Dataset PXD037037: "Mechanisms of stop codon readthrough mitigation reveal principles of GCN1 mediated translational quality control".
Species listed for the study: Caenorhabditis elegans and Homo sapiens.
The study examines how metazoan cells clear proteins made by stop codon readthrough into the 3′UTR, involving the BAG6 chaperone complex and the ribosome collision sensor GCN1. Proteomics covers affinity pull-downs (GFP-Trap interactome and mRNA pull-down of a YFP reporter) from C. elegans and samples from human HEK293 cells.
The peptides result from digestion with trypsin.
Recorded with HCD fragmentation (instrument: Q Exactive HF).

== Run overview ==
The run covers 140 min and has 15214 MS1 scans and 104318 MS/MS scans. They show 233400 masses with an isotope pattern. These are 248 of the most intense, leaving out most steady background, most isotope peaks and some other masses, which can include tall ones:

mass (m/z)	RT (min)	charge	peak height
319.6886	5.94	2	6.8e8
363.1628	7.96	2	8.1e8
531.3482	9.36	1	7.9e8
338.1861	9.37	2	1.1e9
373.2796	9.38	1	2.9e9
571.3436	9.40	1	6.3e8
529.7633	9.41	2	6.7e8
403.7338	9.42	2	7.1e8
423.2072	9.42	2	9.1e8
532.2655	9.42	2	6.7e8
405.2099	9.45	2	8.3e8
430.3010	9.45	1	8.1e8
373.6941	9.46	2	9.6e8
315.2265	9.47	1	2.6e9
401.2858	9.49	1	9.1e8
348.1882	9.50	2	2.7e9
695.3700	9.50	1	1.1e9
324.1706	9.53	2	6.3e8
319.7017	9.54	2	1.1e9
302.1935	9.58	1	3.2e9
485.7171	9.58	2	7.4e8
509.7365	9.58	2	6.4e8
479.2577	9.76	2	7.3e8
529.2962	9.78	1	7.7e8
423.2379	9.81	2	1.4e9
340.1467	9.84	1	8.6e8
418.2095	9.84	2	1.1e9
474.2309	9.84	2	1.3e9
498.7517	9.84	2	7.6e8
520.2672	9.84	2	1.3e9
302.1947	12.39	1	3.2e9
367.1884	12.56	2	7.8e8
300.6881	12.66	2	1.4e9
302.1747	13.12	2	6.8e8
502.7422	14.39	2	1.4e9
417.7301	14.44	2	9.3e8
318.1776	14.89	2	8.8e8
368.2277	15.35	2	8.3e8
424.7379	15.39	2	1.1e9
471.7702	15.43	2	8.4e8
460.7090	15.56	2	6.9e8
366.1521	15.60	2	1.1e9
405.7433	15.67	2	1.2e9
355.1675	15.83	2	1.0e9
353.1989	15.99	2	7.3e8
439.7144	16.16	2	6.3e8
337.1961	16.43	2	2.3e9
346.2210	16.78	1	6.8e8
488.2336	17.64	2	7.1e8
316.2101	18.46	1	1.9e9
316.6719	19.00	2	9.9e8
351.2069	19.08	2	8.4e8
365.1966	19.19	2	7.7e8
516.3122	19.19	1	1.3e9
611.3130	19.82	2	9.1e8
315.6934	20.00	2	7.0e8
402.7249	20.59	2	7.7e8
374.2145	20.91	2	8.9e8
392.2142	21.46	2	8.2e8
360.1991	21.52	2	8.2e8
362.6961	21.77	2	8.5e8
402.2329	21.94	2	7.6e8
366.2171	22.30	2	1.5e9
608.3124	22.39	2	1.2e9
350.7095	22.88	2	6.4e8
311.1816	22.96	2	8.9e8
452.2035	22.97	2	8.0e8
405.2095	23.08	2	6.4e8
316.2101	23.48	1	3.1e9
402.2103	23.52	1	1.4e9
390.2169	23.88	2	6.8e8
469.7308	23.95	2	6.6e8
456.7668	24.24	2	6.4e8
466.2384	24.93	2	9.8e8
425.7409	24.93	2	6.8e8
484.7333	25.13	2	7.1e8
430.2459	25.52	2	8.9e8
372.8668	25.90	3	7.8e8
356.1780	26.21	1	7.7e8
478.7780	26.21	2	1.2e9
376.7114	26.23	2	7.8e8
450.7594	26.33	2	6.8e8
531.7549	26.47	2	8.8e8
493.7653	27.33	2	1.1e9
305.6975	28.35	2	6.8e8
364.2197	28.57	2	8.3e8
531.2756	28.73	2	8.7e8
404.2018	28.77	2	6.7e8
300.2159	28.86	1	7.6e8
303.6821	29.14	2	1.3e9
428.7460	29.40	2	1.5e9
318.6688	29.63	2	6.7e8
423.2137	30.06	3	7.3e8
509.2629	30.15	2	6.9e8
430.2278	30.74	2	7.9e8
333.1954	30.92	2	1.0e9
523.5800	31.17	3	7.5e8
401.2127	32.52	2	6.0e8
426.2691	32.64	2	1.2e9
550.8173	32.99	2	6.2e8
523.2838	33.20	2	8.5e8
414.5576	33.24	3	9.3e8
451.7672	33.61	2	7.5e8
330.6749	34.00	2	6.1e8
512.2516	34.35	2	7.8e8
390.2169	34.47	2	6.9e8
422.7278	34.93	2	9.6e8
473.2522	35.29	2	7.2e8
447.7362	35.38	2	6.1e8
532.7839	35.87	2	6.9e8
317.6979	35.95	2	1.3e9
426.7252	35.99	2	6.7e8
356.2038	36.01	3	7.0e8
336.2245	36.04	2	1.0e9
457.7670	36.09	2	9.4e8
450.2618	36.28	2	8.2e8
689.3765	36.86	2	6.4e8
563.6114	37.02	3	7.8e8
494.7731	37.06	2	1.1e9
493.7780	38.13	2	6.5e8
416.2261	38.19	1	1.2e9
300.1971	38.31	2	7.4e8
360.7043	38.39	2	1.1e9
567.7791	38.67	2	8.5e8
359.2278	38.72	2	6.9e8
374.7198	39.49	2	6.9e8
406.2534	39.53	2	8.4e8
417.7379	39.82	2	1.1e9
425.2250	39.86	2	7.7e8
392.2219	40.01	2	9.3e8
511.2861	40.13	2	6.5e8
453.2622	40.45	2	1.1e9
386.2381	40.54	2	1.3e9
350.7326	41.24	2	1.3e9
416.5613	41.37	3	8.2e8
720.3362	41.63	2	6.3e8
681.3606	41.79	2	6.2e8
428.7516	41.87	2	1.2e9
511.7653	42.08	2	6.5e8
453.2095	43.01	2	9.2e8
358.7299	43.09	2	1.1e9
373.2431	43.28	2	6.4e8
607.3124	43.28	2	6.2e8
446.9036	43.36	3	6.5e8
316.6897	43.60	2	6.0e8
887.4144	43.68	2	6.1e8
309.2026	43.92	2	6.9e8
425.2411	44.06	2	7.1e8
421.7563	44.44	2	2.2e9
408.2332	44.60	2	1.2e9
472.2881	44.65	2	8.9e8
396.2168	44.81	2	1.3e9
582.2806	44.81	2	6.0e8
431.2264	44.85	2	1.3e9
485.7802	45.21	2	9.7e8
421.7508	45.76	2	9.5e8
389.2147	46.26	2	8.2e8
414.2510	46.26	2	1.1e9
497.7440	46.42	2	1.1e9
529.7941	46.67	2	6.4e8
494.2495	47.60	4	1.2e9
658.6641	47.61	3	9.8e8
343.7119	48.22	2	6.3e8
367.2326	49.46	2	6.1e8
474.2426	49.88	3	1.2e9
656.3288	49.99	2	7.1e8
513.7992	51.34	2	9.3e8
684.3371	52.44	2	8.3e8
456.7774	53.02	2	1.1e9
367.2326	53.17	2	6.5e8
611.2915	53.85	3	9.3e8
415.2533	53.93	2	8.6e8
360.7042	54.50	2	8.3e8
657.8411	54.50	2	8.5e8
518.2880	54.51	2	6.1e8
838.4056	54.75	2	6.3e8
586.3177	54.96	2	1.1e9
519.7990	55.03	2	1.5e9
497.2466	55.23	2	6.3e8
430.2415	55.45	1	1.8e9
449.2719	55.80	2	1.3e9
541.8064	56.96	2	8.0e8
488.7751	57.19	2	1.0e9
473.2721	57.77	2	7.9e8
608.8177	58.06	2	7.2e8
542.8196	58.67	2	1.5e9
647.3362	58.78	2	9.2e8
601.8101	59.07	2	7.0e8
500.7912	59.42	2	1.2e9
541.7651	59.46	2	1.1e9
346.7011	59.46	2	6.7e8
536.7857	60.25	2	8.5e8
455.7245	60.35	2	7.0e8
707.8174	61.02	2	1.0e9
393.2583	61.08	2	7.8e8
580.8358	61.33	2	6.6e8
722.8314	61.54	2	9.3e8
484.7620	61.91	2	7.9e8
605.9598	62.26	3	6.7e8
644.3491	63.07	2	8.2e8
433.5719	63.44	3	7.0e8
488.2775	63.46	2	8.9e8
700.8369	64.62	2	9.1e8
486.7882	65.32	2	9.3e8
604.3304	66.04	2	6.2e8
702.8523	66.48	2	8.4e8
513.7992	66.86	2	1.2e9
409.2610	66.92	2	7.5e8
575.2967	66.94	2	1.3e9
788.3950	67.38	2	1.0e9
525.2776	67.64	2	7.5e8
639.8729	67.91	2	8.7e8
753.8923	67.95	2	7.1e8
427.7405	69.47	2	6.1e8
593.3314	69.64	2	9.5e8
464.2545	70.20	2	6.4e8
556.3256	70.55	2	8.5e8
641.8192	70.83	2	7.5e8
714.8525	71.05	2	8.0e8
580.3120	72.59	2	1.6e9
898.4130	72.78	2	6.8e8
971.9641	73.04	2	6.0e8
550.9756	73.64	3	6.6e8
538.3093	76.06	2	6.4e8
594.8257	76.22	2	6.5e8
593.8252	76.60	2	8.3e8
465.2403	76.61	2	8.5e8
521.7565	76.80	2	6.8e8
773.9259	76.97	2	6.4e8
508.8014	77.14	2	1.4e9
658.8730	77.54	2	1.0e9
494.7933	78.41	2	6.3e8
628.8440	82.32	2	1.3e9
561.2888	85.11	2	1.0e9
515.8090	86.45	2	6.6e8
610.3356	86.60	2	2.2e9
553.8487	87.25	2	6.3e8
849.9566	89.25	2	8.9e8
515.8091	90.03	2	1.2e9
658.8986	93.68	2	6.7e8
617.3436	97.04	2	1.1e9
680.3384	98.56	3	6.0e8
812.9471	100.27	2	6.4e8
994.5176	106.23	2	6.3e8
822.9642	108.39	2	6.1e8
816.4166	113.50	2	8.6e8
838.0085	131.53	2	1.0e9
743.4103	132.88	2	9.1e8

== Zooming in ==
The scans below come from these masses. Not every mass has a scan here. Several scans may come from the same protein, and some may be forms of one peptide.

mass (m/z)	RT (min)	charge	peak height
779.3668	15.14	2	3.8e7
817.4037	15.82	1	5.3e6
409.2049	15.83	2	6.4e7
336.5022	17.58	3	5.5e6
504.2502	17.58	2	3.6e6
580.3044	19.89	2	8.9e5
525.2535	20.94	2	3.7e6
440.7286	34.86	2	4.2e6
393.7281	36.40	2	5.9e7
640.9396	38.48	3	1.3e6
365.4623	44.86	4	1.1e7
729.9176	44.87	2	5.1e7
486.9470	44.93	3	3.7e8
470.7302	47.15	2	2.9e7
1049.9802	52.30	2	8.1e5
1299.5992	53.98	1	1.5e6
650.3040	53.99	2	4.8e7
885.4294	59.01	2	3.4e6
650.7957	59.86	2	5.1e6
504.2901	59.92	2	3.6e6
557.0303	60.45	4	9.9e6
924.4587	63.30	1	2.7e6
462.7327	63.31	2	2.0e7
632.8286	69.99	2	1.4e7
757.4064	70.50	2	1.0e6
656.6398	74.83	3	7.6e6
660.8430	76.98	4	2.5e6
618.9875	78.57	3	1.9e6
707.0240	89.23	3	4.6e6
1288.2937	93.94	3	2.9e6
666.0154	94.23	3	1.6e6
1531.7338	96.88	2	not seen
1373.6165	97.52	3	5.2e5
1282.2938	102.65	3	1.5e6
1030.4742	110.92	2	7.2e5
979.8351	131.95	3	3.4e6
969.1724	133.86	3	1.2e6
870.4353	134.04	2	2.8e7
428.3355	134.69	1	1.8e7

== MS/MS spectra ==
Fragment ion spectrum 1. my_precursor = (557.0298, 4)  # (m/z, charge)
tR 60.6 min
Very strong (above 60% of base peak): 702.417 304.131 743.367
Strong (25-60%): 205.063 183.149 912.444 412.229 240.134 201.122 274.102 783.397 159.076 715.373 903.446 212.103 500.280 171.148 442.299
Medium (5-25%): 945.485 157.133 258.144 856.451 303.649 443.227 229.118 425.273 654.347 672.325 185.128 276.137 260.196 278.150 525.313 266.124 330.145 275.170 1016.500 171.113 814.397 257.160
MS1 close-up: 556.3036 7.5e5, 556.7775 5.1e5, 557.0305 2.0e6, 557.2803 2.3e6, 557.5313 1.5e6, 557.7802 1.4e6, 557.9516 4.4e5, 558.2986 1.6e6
Candidates, best first:
#1 LADRESALASADLEEEIHQK - 99%
Source protein: RNA-binding protein 34 (RBM34, P42696, Homo sapiens)
Explained peaks:
275.17  y2
412.23  y3
525.31  y4
783.40  y6
912.44  y7
185.13  b2
672.33  b6
743.37  b7
856.45  b8
257.16  y2-H2O
258.14  y2-NH3
157.13  a2
715.37  a7
274.10  SAD internal

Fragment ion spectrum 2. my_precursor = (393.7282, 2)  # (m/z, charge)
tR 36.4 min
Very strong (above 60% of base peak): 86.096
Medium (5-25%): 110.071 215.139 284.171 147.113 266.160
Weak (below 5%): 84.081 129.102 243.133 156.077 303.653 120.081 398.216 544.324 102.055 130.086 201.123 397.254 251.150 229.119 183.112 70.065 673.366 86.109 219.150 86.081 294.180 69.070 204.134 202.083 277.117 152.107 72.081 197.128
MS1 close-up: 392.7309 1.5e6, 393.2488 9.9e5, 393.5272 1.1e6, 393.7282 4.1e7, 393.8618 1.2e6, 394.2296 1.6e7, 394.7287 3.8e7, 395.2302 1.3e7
Candidates, best first: no reliable match

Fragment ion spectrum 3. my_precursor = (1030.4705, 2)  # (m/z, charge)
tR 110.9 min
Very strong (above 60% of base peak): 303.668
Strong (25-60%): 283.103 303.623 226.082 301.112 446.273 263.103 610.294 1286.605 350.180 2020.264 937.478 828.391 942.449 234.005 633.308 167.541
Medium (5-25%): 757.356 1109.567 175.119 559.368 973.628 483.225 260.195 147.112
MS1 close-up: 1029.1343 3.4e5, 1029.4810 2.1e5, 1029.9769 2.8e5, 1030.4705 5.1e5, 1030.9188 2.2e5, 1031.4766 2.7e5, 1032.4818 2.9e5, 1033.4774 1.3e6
Candidates, best first:
#1 ENGIQDM(ox)EQFYELWLK selected as M+1 - 55%
#2 ENGIQ(deam)DM(ox)EQFYELWLK - 20%
#3 ENGIQDM(ox)EQ(deam)FYELWLK - 10%
Source protein: Zinc finger CCCH domain-containing protein 7A (ZC3H7A, Q8IWR0, Homo sapiens)
Explained peaks for the first candidate:
147.11  y1
260.20  y2
446.27  y3
301.11  b3
1109.57  y8-NH3
226.08  b2-H2O
283.10  b3-H2O

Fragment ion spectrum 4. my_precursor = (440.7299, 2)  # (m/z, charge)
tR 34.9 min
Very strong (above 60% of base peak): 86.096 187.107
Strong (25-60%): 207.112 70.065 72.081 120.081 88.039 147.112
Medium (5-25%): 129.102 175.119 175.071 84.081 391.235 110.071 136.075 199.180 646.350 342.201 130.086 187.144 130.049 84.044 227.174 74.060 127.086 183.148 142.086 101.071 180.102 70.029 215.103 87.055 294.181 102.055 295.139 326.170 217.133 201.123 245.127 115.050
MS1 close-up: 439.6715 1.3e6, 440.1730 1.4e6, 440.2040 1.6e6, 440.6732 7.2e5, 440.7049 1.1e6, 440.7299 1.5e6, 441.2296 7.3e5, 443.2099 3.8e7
Candidates, best first:
#1 SFTEQLR - 85%
#2 another sequence or form - 15%
Source protein: Protein argonaute-2 (AGO2, Q9UKV8, Homo sapiens)
Explained peaks:
175.12  y1
646.35  y5
207.11  a2
74.06  imm(T)
84.04  imm(E-H2O)
86.10  imm(L/I)
101.07  imm(Q)
102.06  imm(E)
120.08  imm(F)

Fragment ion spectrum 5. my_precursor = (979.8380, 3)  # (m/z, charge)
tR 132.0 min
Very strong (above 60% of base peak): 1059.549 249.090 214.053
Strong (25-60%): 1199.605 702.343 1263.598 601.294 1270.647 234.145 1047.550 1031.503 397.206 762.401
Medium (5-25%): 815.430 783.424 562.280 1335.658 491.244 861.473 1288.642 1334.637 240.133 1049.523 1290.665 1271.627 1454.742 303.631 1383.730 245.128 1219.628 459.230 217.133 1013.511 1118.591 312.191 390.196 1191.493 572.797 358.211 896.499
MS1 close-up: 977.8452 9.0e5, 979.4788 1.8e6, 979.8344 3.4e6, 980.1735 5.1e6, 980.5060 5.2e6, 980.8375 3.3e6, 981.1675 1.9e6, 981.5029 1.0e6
Candidates, best first:
#1 TM(ox)PLTSTSLTIGSLALAGM(ox)PFLTGFYSK - 90%
Source protein: NADH-ubiquinone oxidoreductase chain 5 (MT-ND5, P03915, Homo sapiens)
Explained peaks:
234.15  y2
397.21  y3
601.29  y5
702.34  y6
815.43  y7
1059.55  y9
1263.60  y11
1334.64  y12
249.09  b2
459.23  b4
1049.52  b10
1219.63  b12
1199.61  y11-CH4SO
1270.65  y12-CH4SO
1383.73  y13-CH4SO
1031.50  b10-H2O
1288.64  b13-H2O
217.13  PF-CO internal
245.13  PF internal
312.19  PLT internal
358.21  PFL internal

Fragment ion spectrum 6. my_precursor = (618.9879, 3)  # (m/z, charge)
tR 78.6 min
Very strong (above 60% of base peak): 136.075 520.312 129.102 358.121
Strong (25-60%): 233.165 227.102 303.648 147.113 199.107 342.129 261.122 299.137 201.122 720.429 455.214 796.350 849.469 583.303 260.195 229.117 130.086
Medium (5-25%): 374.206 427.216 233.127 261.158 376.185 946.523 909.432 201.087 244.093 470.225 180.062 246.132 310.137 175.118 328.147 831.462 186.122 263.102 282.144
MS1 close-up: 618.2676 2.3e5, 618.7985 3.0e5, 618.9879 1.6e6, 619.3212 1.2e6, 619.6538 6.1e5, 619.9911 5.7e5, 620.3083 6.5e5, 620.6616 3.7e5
Candidates, best first:
#1 YYKPEDLPETVPYLK - 99%
Source protein: RNA/RNP complex-1-interacting phosphatase (DUSP11, O75319, Homo sapiens)
Explained peaks:
147.11  y1
260.20  y2
520.31  y4
720.43  y6
849.47  y7
946.52  y8
796.35  b6
909.43  b7
129.10  y1-H2O
130.09  y1-NH3
831.46  y7-H2O
299.14  a2
310.14  PET-H2O internal
328.15  PET internal
342.13  PED internal
374.21  PYL internal
427.22  PETV internal
455.21  PEDL internal
470.23  KPED internal
136.08  imm(Y)

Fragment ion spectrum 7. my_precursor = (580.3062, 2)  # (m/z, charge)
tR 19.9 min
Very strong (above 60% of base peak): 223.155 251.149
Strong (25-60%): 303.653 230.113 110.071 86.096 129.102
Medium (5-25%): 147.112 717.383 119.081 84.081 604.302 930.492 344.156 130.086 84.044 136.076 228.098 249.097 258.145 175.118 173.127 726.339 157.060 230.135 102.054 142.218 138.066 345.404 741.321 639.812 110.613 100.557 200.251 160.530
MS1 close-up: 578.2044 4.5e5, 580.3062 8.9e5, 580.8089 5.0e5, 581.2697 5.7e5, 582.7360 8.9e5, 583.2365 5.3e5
Candidates, best first:
#1 TQNVLGEK(cm)GR - 70%
#2 another sequence or form - 30%
Source protein: Small ribosomal subunit protein uS3 (RPS3, P23396, Homo sapiens), if the peptide is right
Explained peaks:
175.12  y1
604.30  y5
717.38  y6
930.49  y8
230.11  b2
344.16  b3
84.04  imm(E-H2O)
86.10  imm(L/I)
102.05  imm(E)

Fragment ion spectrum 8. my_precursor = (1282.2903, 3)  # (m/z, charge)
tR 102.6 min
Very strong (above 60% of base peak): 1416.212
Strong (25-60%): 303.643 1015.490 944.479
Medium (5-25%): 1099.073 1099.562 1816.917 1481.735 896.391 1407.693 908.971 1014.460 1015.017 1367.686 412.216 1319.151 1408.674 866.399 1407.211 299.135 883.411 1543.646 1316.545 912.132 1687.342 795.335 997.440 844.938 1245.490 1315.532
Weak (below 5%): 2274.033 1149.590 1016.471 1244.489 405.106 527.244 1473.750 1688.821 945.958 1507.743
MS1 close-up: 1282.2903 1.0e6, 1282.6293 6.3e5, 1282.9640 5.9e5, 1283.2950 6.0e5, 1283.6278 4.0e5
Candidates, best first:
#1 ENLDPSNLMPPPNQTPAPDQPFALSTVREESSIPR - 90%
Source protein: Holocytochrome c-type synthase (HCCS, P53701, Homo sapiens)
Explained peaks:
844.94  y15++
908.97  y16++
1015.02  y18++
1099.07  y20++
1149.59  y21++
1319.15  y24++
1367.69  y25++
1416.21  y26++
1481.74  y27++
1687.34  y31++
883.41  b8
1014.46  b9
1407.21  y26-H2O++
1407.69  y26-NH3++
866.40  b8-NH3
997.44  b9-NH3
299.14  PSN internal
412.22  PSNL internal

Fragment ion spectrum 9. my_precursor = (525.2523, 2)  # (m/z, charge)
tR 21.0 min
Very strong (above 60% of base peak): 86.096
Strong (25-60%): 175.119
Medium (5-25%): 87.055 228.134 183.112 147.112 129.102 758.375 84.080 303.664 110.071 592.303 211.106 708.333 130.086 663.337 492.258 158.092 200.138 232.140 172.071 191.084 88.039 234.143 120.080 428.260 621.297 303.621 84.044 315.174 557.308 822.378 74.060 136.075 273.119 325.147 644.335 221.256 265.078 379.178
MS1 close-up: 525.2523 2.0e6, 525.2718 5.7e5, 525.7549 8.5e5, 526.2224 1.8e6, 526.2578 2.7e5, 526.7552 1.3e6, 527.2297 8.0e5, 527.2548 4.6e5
Candidates, best first:
#1 LNNSELM(ox)GR - 99%
Source protein: RNA-binding protein 34 (RBM34, P42696, Homo sapiens)
Explained peaks:
175.12  y1
232.14  y2
379.18  y3
492.26  y4
621.30  y5
708.33  y6
822.38  y7
228.13  b2
158.09  y1-NH3
428.26  y4-CH4SO
644.34  y6-CH4SO
758.38  y7-CH4SO
211.11  b2-NH3
325.15  b3-NH3
200.14  a2
84.04  imm(E-H2O)
86.10  imm(L/I)
87.06  imm(N)

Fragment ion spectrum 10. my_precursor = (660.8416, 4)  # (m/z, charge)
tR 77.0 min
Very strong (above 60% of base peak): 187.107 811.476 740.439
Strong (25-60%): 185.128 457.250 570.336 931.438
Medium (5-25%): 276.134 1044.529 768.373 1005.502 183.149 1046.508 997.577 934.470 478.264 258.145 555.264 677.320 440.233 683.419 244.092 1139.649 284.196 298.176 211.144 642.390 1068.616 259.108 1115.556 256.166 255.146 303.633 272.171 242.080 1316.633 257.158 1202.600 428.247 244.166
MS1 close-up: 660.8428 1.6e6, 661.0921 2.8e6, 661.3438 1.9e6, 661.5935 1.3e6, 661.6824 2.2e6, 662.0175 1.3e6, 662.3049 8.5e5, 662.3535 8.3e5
Candidates, best first:
#1 FQEYHIQQNEALAAK(cm)AGLLGQPR - 40%
#2 another sequence or form - 60%
Source protein: Mitochondrial import inner membrane translocase subunit Tim9 (TIMM9, Q9Y5J7, Homo sapiens), if the peptide is right
Explained peaks:
272.17  y2
457.25  y4
570.34  y5
683.42  y6
740.44  y7
811.48  y8
997.58  y9
1068.62  y10
1139.65  y11
276.13  b2
255.15  y2-NH3
259.11  b2-NH3
185.13  AL internal
244.09  NE internal
256.17  ALA internal
258.15  AK(cm) internal
284.20  GLL internal
428.25  K(cm)AGL internal

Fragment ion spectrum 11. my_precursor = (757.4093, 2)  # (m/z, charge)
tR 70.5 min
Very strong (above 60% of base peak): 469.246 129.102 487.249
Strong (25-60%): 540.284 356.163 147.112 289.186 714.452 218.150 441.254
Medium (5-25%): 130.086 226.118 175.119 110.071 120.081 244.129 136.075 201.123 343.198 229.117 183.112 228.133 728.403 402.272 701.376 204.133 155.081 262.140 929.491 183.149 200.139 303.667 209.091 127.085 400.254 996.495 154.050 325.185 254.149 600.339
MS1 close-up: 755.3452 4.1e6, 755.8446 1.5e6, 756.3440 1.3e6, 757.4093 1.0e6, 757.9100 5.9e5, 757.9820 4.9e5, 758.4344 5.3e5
Candidates, best first:
#1 DKVELEVTLPGEGK - 99%
Source protein: Protein argonaute-2 (AGO2, Q9UKV8, Homo sapiens)
Explained peaks:
147.11  y1
204.13  y2
487.25  y5
600.34  y6
701.38  y7
929.49  y9
244.13  b2
343.20  b3
129.10  y1-H2O
130.09  y1-NH3
226.12  b2-H2O
325.19  b3-H2O

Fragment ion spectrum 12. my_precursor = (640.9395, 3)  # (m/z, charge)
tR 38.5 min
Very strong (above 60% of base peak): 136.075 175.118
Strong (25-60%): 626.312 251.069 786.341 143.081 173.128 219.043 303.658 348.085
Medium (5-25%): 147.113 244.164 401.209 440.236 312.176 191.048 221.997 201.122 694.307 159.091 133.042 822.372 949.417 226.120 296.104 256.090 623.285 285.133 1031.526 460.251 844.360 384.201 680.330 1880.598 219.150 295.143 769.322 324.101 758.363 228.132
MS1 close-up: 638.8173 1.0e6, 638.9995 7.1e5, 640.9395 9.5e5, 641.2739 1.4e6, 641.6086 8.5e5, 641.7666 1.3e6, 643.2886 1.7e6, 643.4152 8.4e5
Candidates, best first:
#1 VFHTEDDQYC(cam)WQHR - 99%
Source protein: Zinc finger CCCH domain-containing protein 7A (ZC3H7A, Q8IWR0, Homo sapiens)
Explained peaks:
175.12  y1
312.18  y2
440.24  y3
626.31  y4
786.34  y5
949.42  y6
384.20  b3
219.15  a2
285.13  FH internal
296.10  YC(cam)-CO internal
324.10  YC(cam) internal
133.04  imm(C(cam))
136.08  imm(Y)
159.09  imm(W)

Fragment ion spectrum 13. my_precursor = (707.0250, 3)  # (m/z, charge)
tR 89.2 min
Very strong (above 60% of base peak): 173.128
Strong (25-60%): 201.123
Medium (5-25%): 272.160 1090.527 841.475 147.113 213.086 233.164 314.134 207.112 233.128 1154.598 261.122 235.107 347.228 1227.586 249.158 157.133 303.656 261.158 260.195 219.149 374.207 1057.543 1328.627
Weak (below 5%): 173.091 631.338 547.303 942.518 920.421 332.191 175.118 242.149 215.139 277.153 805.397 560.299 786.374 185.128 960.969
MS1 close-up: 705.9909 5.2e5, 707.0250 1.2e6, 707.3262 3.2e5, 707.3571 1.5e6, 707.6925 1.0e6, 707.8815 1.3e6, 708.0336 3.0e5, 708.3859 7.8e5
Candidates, best first:
#1 SLAYLTAATHGLDEEAESLK - 99%
Source protein: Coatomer subunit alpha (COPA, P53621, Homo sapiens)
Explained peaks:
147.11  y1
260.20  y2
347.23  y3
547.30  y5
805.40  y7
920.42  y8
1090.53  y10
1227.59  y11
1328.63  y12
786.37  y15++
201.12  b2
272.16  b3
631.34  b6-H2O
173.13  a2
157.13  LA-CO internal
173.09  TA internal
185.13  LA internal
207.11  AY-CO internal
215.14  LT internal
235.11  AY internal
249.16  YL-CO internal
277.15  YL internal
Probably mixed in: LFPDTPLALDANK [z=2] - b2 261.16, y3 332.19, y5 560.30, y8 841.48, y9 942.52, y10 1057.54, y11 1154.60

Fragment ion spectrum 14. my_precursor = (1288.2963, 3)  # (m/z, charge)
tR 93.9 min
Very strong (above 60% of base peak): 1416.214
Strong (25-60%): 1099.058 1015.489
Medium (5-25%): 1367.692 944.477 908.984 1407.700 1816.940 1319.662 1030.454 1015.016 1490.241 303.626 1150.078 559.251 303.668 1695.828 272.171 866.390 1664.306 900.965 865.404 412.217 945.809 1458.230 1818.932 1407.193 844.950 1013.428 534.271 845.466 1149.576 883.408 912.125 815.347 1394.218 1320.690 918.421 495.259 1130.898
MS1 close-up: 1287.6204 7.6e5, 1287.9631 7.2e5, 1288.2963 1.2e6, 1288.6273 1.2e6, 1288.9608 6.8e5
Candidates, best first:
#1 ENLDPSNLM(ox)PPPNQTPAPDQPFALSTVREESSIPR selected as M+2 - 90%
Source protein: Holocytochrome c-type synthase (HCCS, P53701, Homo sapiens)
Explained peaks:
272.17  y2
844.95  y15++
1816.94  y16
908.98  y16++
1015.02  y18++
1099.06  y20++
1149.58  y21++
1367.69  y25++
1416.21  y26++
883.41  b8
1030.45  b9
1407.19  y26-H2O++
1407.70  y26-NH3++
865.40  b8-H2O
866.39  b8-NH3
1013.43  b9-NH3
412.22  PSNL internal
559.25  PSNLM(ox) internal
1150.08  y21++ M+1

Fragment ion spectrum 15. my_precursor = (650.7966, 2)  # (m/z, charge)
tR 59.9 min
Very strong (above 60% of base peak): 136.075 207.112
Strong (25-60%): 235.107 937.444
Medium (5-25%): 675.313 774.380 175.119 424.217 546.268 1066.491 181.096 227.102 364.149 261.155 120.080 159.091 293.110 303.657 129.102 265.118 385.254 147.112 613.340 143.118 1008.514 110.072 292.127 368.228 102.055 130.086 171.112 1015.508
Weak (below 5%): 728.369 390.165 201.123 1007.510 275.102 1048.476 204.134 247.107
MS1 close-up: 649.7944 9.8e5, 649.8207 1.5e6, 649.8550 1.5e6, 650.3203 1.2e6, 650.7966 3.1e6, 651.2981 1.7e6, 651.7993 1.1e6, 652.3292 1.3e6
Candidates, best first: unidentified

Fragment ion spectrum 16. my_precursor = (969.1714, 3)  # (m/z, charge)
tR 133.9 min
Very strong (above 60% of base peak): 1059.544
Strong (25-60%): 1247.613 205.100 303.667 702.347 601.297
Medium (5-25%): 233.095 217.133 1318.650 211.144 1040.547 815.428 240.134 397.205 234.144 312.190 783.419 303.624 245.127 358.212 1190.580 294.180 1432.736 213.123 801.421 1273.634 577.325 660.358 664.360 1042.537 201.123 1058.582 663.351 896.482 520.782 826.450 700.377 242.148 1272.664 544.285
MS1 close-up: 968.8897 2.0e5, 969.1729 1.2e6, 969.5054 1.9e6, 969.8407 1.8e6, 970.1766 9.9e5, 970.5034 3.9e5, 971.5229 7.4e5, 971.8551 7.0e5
Relative to scan 5, this peptide measures about 32.00 Da lighter. Shared peaks include scan 5's y2, y3, y5, y6, y7 and y9.
Candidates, best first:
#1 TMPLTSTSLTIGSLALAGMPFLTGFYSK - 90%
Source protein: NADH-ubiquinone oxidoreductase chain 5 (MT-ND5, P03915, Homo sapiens)
Explained peaks:
234.14  y2
397.21  y3
601.30  y5
702.35  y6
815.43  y7
1059.54  y9
1190.58  y10
1247.61  y11
1318.65  y12
233.10  b2
544.29  b5
1272.66  b13-H2O
205.10  a2
201.12  SL internal
211.14  PL internal
217.13  PF-CO internal
242.15  LAG internal
245.13  PF internal
294.18  PLT-H2O internal
312.19  PLT internal
358.21  PFL internal
663.35  PFLTGF internal

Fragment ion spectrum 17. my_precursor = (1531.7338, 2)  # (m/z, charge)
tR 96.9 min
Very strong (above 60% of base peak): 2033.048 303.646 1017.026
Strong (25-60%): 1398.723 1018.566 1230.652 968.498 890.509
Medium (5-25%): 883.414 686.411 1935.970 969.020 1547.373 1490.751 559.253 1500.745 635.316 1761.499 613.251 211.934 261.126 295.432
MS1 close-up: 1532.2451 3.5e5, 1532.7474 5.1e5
Candidates, best first:
#1 ENLDPSNLM(ox)PPPNQTPAPDQPFALSTVR - 90%
Source protein: Holocytochrome c-type synthase (HCCS, P53701, Homo sapiens)
Explained peaks:
890.51  y8
1018.57  y9
1230.65  y11
1398.72  y13
1935.97  y18
968.50  y18++
2033.05  y19
1017.03  y19++
883.41  b8
261.13  LM(ox) internal
559.25  PSNLM(ox) internal
635.32  PPPNQT internal

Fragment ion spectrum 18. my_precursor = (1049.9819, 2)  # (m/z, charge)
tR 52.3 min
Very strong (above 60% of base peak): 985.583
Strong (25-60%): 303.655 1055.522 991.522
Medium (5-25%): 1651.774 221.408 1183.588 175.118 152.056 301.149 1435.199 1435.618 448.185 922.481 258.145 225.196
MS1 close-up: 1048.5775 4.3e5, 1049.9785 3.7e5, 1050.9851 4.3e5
Candidates, best first:
#1 ATQM(ox)PEGGQGAPPM(ox)YQLYK - 40%
#2 another sequence or form - 60%
Source protein: DNA-dependent protein kinase catalytic subunit (PRKDC, P78527, Homo sapiens), if the peptide is right
Explained peaks:
1055.52  y8
1183.59  y10
1651.77  y15
301.15  b3
448.19  b4
991.52  y8-CH4SO

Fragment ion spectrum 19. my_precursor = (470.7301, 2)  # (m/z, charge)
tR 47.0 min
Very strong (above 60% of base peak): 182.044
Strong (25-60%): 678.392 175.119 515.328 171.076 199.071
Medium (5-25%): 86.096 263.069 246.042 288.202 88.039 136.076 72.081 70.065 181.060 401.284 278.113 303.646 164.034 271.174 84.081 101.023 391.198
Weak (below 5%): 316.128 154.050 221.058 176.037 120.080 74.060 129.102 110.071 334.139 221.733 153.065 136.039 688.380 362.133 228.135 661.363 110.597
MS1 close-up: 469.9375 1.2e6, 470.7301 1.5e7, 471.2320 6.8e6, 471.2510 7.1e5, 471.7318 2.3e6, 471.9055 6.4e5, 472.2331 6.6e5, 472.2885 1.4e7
Candidates, best first:
#1 DM(ox)YNIIR - 99%
Source protein: Holocytochrome c-type synthase (HCCS, P53701, Homo sapiens)
Explained peaks:
175.12  y1
288.20  y2
401.28  y3
515.33  y4
678.39  y5
263.07  b2
271.17  y2-NH3
661.36  y5-NH3
199.07  b2-CH4SO
362.13  b3-CH4SO
88.04  a1
228.14  NI internal
278.11  YN internal
391.20  YNI internal
86.10  imm(L/I)
136.08  imm(Y)

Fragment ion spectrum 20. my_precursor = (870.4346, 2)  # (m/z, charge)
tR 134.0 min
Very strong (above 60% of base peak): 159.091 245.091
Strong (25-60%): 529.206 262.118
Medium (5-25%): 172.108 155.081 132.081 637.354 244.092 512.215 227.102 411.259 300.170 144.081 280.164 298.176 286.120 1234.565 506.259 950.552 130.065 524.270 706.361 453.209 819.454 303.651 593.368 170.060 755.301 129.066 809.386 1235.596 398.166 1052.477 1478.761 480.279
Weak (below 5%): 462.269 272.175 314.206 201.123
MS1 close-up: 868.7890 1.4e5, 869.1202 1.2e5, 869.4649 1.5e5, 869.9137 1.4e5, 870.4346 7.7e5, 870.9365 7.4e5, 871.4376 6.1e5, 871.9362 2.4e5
Candidates, best first:
#1 GADPGMPEPTVLSLLWG - 90%
Source protein: Mitochondrial import receptor subunit TOM7 homolog (TOMM7, Q9P0U1, Homo sapiens)
Explained peaks:
262.12  y2
129.07  b2
244.09  b3
398.17  b5
529.21  b6
755.30  b8
1052.48  b11
1478.76  b15
1234.57  b13-H2O
155.08  PG internal
201.12  TV internal
227.10  PE internal
272.18  LW-CO internal
280.16  PTV-H2O internal
286.12  PGM internal
298.18  PTV internal
300.17  LW internal
314.21  TVL internal
411.26  PTVL internal
512.22  PGMPE internal
524.27  PEPTV internal
637.35  PEPTVL internal
159.09  imm(W)

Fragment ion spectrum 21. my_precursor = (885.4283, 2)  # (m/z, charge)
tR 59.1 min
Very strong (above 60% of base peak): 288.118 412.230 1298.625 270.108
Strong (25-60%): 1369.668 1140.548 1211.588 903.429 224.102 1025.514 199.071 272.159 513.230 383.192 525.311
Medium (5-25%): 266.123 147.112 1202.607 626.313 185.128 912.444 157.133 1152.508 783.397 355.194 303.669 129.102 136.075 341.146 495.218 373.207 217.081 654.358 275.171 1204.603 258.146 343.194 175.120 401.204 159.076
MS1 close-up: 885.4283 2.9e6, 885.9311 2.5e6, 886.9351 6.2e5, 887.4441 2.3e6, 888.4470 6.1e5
Compared with scan 1, the neutral mass is about 455.25 Da lighter. Shared peaks include scan 1's y2, y3, y4, y6 and y7. Moved by the same mass: that scan's b6 to 217.08 (b2 here), b7 to 288.12 (b3 here), b8 to 401.20 (b4 here).
Candidates, best first:
#1 ESALASADLEEEIHQK - 99%
Source protein: RNA-binding protein 34 (RBM34, P42696, Homo sapiens)
Explained peaks:
147.11  y1
275.17  y2
412.23  y3
525.31  y4
654.36  y5
783.40  y6
912.44  y7
1025.51  y8
1140.55  y9
1211.59  y10
1298.63  y11
1369.67  y12
217.08  b2
288.12  b3
401.20  b4
129.10  y1-H2O
258.15  y2-NH3
199.07  b2-H2O
270.11  b3-H2O
383.19  b4-H2O
373.21  a4
157.13  AL-CO internal
159.08  SA internal
185.13  AL internal
266.12  HQ internal
272.16  SAL internal
343.19  SALA internal

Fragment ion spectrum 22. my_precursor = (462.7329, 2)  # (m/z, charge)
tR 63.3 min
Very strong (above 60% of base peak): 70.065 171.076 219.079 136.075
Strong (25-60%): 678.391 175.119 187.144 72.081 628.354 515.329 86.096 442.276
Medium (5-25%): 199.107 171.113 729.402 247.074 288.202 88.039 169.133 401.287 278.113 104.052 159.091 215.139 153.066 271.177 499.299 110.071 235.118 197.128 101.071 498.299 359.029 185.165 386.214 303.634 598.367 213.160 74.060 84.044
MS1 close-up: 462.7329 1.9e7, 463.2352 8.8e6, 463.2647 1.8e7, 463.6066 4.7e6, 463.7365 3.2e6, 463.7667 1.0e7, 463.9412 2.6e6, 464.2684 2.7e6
Relative to scan 19, this peptide measures about 15.99 Da lighter. Recurring here: that scan's y1, y2, y3, y4 and y5. Moved by the same mass: that scan's b2 to 247.07.
Candidates, best first:
#1 DMYNIIR - 98%
Source protein: Holocytochrome c-type synthase (HCCS, P53701, Homo sapiens)
Explained peaks:
175.12  y1
288.20  y2
401.29  y3
515.33  y4
678.39  y5
247.07  b2
271.18  y2-NH3
498.30  y4-NH3
88.04  a1
219.08  a2
278.11  YN internal
86.10  imm(L/I)
104.05  imm(M)
136.08  imm(Y)

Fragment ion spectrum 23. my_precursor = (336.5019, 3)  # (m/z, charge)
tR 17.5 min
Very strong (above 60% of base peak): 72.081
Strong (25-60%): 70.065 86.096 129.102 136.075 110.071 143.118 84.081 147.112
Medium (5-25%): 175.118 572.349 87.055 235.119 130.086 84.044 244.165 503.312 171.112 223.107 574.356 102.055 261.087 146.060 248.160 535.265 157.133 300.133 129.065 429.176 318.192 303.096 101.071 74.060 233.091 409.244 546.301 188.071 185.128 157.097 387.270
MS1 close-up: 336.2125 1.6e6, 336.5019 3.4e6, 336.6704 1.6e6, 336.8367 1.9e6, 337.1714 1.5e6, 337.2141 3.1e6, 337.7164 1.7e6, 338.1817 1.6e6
Candidates, best first:
#1 NSYPHYVK - 90%
Source protein: NADH-ubiquinone oxidoreductase chain 5 (MT-ND5, P03915, Homo sapiens)
Explained peaks:
147.11  y1
74.06  y1++
409.24  y3
546.30  y4
300.13  b5++
129.10  y1-H2O
130.09  y1-NH3
87.06  a1
235.12  PH internal
70.07  imm(P)
72.08  imm(V)
84.08  imm(K-NH3)
110.07  imm(H)
136.08  imm(Y)

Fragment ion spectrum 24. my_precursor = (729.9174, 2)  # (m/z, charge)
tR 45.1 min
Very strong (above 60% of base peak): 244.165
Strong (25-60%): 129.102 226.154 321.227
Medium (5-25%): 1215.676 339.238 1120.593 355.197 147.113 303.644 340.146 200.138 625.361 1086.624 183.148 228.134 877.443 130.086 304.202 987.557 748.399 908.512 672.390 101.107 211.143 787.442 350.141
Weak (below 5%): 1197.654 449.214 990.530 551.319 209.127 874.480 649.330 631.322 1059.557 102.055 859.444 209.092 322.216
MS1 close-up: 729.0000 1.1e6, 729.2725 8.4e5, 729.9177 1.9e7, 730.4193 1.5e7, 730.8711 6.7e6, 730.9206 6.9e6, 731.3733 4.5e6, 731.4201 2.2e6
Candidates, best first:
#1 KPLPDHVSIVEPK - 99%
Source protein: Small ribosomal subunit protein uS3 (RPS3, P23396, Homo sapiens)
Explained peaks:
147.11  y1
244.17  y2
672.39  y6
908.51  y8
1120.59  y10
226.15  b2
339.24  b3
551.32  b5
787.44  b7
874.48  b8
987.56  b9
1086.62  b10
1215.68  b11
129.10  y1-H2O
130.09  y1-NH3
355.20  y3-H2O
209.13  b2-NH3
321.23  b3-H2O
322.22  b3-NH3
1197.65  b11-H2O
101.11  a1
183.15  PL-CO internal
211.14  PL internal
449.21  PDHV internal
649.33  PDHVSI internal
102.06  imm(E)

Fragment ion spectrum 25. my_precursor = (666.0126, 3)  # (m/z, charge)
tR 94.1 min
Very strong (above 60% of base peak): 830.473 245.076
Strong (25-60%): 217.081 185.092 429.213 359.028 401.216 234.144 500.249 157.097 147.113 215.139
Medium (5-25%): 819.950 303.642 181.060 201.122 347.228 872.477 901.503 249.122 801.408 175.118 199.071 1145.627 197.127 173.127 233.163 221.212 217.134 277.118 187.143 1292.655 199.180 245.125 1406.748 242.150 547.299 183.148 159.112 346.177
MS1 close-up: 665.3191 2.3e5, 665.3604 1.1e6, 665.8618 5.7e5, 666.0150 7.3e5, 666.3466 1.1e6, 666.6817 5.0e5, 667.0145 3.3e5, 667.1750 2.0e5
Candidates, best first:
#1 DEISVQHIREELAELSK - 85%
#2 another sequence or form - 15%
Source protein: Tetratricopeptide repeat protein 19, mitochondrial (TTC19, Q6DKK2, Homo sapiens)
Explained peaks:
147.11  y1
234.14  y2
347.23  y3
245.08  b2
217.08  a2

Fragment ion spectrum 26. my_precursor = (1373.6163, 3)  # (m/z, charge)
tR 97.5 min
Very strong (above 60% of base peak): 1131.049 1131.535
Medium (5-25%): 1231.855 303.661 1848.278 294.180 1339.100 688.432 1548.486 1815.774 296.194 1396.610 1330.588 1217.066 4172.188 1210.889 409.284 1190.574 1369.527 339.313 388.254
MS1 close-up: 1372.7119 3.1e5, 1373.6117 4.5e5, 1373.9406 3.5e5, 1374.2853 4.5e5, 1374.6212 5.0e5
Candidates, best first:
#1 LTPLPEDNSM(ox)NVDQ(deam)DGDPSDRMEVQEQEEDISSLIR - 30%
#2 LTPLPEDNSM(ox)NVDQDGDPSDRMEVQEQ(deam)EEDISSLIR - 10%
#3 another sequence or form - 60%
Source protein: DNA-dependent protein kinase catalytic subunit (PRKDC, P78527, Homo sapiens), if the peptide is right
Explained peaks for the first candidate:
688.43  y6
1131.05  y19++
1217.07  y21++
1339.10  y23++
1396.61  y24++
1330.59  y23-NH3++
294.18  b3-H2O

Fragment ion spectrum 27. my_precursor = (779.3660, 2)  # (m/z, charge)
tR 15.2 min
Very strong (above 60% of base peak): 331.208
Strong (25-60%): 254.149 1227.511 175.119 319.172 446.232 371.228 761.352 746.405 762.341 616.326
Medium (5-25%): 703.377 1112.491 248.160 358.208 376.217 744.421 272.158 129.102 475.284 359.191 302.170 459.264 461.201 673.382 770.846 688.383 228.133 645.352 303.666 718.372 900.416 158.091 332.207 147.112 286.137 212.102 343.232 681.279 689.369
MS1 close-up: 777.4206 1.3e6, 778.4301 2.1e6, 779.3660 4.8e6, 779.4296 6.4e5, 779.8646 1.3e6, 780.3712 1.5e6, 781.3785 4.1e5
Candidates, best first:
#1 RSVQEGENPDDGVR - 90%
Source protein: RNA-binding protein 34 (RBM34, P42696, Homo sapiens)
Explained peaks:
175.12  y1
331.21  y3
446.23  y4
900.42  b8
1112.49  b10
1227.51  b11
158.09  y1-NH3
770.85  precursor-NH3++

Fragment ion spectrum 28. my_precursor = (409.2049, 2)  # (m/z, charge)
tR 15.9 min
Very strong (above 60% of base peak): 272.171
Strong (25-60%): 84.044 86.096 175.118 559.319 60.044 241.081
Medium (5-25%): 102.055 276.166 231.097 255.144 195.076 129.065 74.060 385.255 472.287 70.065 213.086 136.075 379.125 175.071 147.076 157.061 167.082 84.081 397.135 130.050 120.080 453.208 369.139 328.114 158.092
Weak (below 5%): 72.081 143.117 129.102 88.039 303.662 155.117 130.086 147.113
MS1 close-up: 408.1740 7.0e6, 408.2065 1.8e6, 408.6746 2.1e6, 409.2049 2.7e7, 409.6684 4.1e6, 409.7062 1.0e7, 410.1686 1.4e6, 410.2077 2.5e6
Candidates, best first:
#1 EESSIPR - 99%
Source protein: Holocytochrome c-type synthase (HCCS, P53701, Homo sapiens)
Explained peaks:
175.12  y1
272.17  y2
385.26  y3
472.29  y4
559.32  y5
158.09  y1-NH3
255.14  y2-NH3
241.08  b2-H2O
328.11  b3-H2O
102.06  a1
231.10  a2
147.08  SS-CO internal
157.06  SS-H2O internal
175.07  SS internal
60.04  imm(S)
70.07  imm(P)
84.04  imm(E-H2O)
86.10  imm(L/I)

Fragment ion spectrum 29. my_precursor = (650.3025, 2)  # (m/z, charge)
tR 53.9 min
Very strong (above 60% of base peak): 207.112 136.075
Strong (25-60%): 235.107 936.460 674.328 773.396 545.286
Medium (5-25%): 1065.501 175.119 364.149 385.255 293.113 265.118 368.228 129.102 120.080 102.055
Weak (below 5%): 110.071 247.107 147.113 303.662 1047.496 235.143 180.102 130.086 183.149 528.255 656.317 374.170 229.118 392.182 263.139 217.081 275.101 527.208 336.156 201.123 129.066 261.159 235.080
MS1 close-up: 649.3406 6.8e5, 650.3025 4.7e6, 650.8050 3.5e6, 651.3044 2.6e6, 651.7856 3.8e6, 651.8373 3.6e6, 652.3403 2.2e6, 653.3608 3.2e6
Candidates, best first:
#1 AYEYVEC(cam)PIR - 99%
Source protein: Holocytochrome c-type synthase (HCCS, P53701, Homo sapiens)
Explained peaks:
175.12  y1
385.26  y3
545.29  y4
674.33  y5
773.40  y6
936.46  y7
1065.50  y8
235.11  b2
364.15  b3
527.21  b4
368.23  y3-NH3
528.26  y4-NH3
656.32  y5-H2O
1047.50  y8-H2O
207.11  a2
336.16  a3
201.12  VE-CO internal
229.12  VE internal
235.14  YV-CO internal
263.14  YV internal
265.12  YE-CO internal
275.10  YE-H2O internal
293.11  YE internal
374.17  EYV-H2O internal
392.18  EYV internal
102.06  imm(E)
136.08  imm(Y)

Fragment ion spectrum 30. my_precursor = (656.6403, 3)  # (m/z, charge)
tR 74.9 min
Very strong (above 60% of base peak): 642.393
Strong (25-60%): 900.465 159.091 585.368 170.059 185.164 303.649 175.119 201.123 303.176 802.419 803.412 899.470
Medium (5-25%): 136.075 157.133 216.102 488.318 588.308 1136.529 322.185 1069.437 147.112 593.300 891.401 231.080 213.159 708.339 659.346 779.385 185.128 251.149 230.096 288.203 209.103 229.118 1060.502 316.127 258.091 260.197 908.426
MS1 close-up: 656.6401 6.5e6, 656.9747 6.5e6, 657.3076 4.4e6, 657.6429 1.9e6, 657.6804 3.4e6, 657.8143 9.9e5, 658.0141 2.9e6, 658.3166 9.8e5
Candidates, best first: no confident match

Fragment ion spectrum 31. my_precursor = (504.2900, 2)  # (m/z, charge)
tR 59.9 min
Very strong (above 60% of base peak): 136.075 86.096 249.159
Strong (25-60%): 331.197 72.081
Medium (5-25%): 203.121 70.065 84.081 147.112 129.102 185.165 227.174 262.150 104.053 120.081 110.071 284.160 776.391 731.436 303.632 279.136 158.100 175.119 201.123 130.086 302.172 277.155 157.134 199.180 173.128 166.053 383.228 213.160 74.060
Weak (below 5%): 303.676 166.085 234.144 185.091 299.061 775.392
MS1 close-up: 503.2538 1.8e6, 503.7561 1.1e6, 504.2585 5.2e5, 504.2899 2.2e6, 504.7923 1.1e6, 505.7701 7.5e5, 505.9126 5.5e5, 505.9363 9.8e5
Candidates, best first:
#1 YISITVPSK - 98%
Source protein: Adenosine 3'-phospho 5'-phosphosulfate transporter 2 (SLC35B3, Q9H1N7, Homo sapiens)
Explained peaks:
147.11  y1
234.14  y2
331.20  y3
277.16  b2
129.10  y1-H2O
130.09  y1-NH3
249.16  a2
173.13  IS-CO internal
185.09  PS internal
201.12  IS internal
284.16  VPS internal
302.17  SIT internal
70.07  imm(P)
72.08  imm(V)
74.06  imm(T)
84.08  imm(K-NH3)
86.10  imm(L/I)
136.08  imm(Y)

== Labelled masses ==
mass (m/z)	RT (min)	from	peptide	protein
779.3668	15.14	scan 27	RSVQEGENPDDGVR	RBM34
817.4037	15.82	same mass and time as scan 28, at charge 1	EESSIPR	HCCS
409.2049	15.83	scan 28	EESSIPR	HCCS
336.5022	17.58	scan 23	NSYPHYVK	MT-ND5
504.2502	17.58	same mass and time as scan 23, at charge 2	NSYPHYVK	MT-ND5
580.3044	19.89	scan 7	TQNVLGEK(cm)GR (uncertain)	RPS3, if the peptide is right
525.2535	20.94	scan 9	LNNSELM(ox)GR	RBM34
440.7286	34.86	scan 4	SFTEQLR	AGO2
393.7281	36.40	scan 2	not assigned	-
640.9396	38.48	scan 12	VFHTEDDQYC(cam)WQHR	ZC3H7A
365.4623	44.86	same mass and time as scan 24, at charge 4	KPLPDHVSIVEPK	RPS3
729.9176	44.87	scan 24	KPLPDHVSIVEPK	RPS3
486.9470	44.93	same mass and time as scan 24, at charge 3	KPLPDHVSIVEPK	RPS3
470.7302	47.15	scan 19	DM(ox)YNIIR	HCCS
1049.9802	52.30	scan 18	ATQM(ox)PEGGQGAPPM(ox)YQLYK (only a guess)	PRKDC, if the peptide is right
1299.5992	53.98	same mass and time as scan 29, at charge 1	AYEYVEC(cam)PIR	HCCS
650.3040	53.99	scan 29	AYEYVEC(cam)PIR	HCCS
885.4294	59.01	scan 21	ESALASADLEEEIHQK	RBM34
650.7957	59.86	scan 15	not assigned	-
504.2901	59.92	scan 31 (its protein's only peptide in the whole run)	YISITVPSK	SLC35B3 (rests on one peptide)
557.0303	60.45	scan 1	LADRESALASADLEEEIHQK	RBM34
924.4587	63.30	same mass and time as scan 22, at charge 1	DMYNIIR	HCCS
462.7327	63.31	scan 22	DMYNIIR	HCCS
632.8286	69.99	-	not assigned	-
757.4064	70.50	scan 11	DKVELEVTLPGEGK	AGO2
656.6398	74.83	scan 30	not assigned	-
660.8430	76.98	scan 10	FQEYHIQQNEALAAK(cm)AGLLGQPR (only a guess)	TIMM9, if the peptide is right
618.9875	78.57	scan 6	YYKPEDLPETVPYLK	DUSP11
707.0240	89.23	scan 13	SLAYLTAATHGLDEEAESLK	COPA
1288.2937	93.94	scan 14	ENLDPSNLM(ox)PPPNQTPAPDQPFALSTVREESSIPR selected as M+2	HCCS
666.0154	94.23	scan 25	DEISVQHIREELAELSK	TTC19
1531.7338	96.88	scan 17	ENLDPSNLM(ox)PPPNQTPAPDQPFALSTVR	HCCS
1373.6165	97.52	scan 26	LTPLPEDNSM(ox)NVDQ(deam)DGDPSDRMEVQEQEEDISSLIR (only a guess)	PRKDC, if the peptide is right
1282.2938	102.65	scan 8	ENLDPSNLMPPPNQTPAPDQPFALSTVREESSIPR	HCCS
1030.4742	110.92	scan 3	ENGIQDM(ox)EQFYELWLK selected as M+1 (uncertain)	ZC3H7A
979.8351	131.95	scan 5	TM(ox)PLTSTSLTIGSLALAGM(ox)PFLTGFYSK	MT-ND5
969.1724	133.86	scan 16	TMPLTSTSLTIGSLALAGMPFLTGFYSK	MT-ND5
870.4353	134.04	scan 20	GADPGMPEPTVLSLLWG	TOMM7
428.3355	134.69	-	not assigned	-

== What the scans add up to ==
- Scans 1, 9, 21 and 27: 4 peptides of RNA-binding protein 34 (RBM34, P42696, Homo sapiens). These scans cover residues 13-26, 119-138 and 347-355 of its 430 residues.
- Scans 3 and 12: 2 peptides of Zinc finger CCCH domain-containing protein 7A (ZC3H7A, Q8IWR0, Homo sapiens). These scans cover residues 807-822 and 885-898 of its 971 residues.
- Scans 4 and 11: 2 peptides of Protein argonaute-2 (AGO2, Q9UKV8, Homo sapiens). These scans cover residues 111-124 and 469-475 of its 859 residues.
- Scans 5, 16 and 23: 2 peptides of NADH-ubiquinone oxidoreductase chain 5 (MT-ND5, P03915, Homo sapiens). These scans cover residues 30-37 and 365-392 of its 603 residues.
- Scans 8, 14, 17, 19, 22, 28 and 29: 5 peptides of Holocytochrome c-type synthase (HCCS, P53701, Homo sapiens). These scans cover residues 60-69, 77-111 and 146-152 of its 268 residues.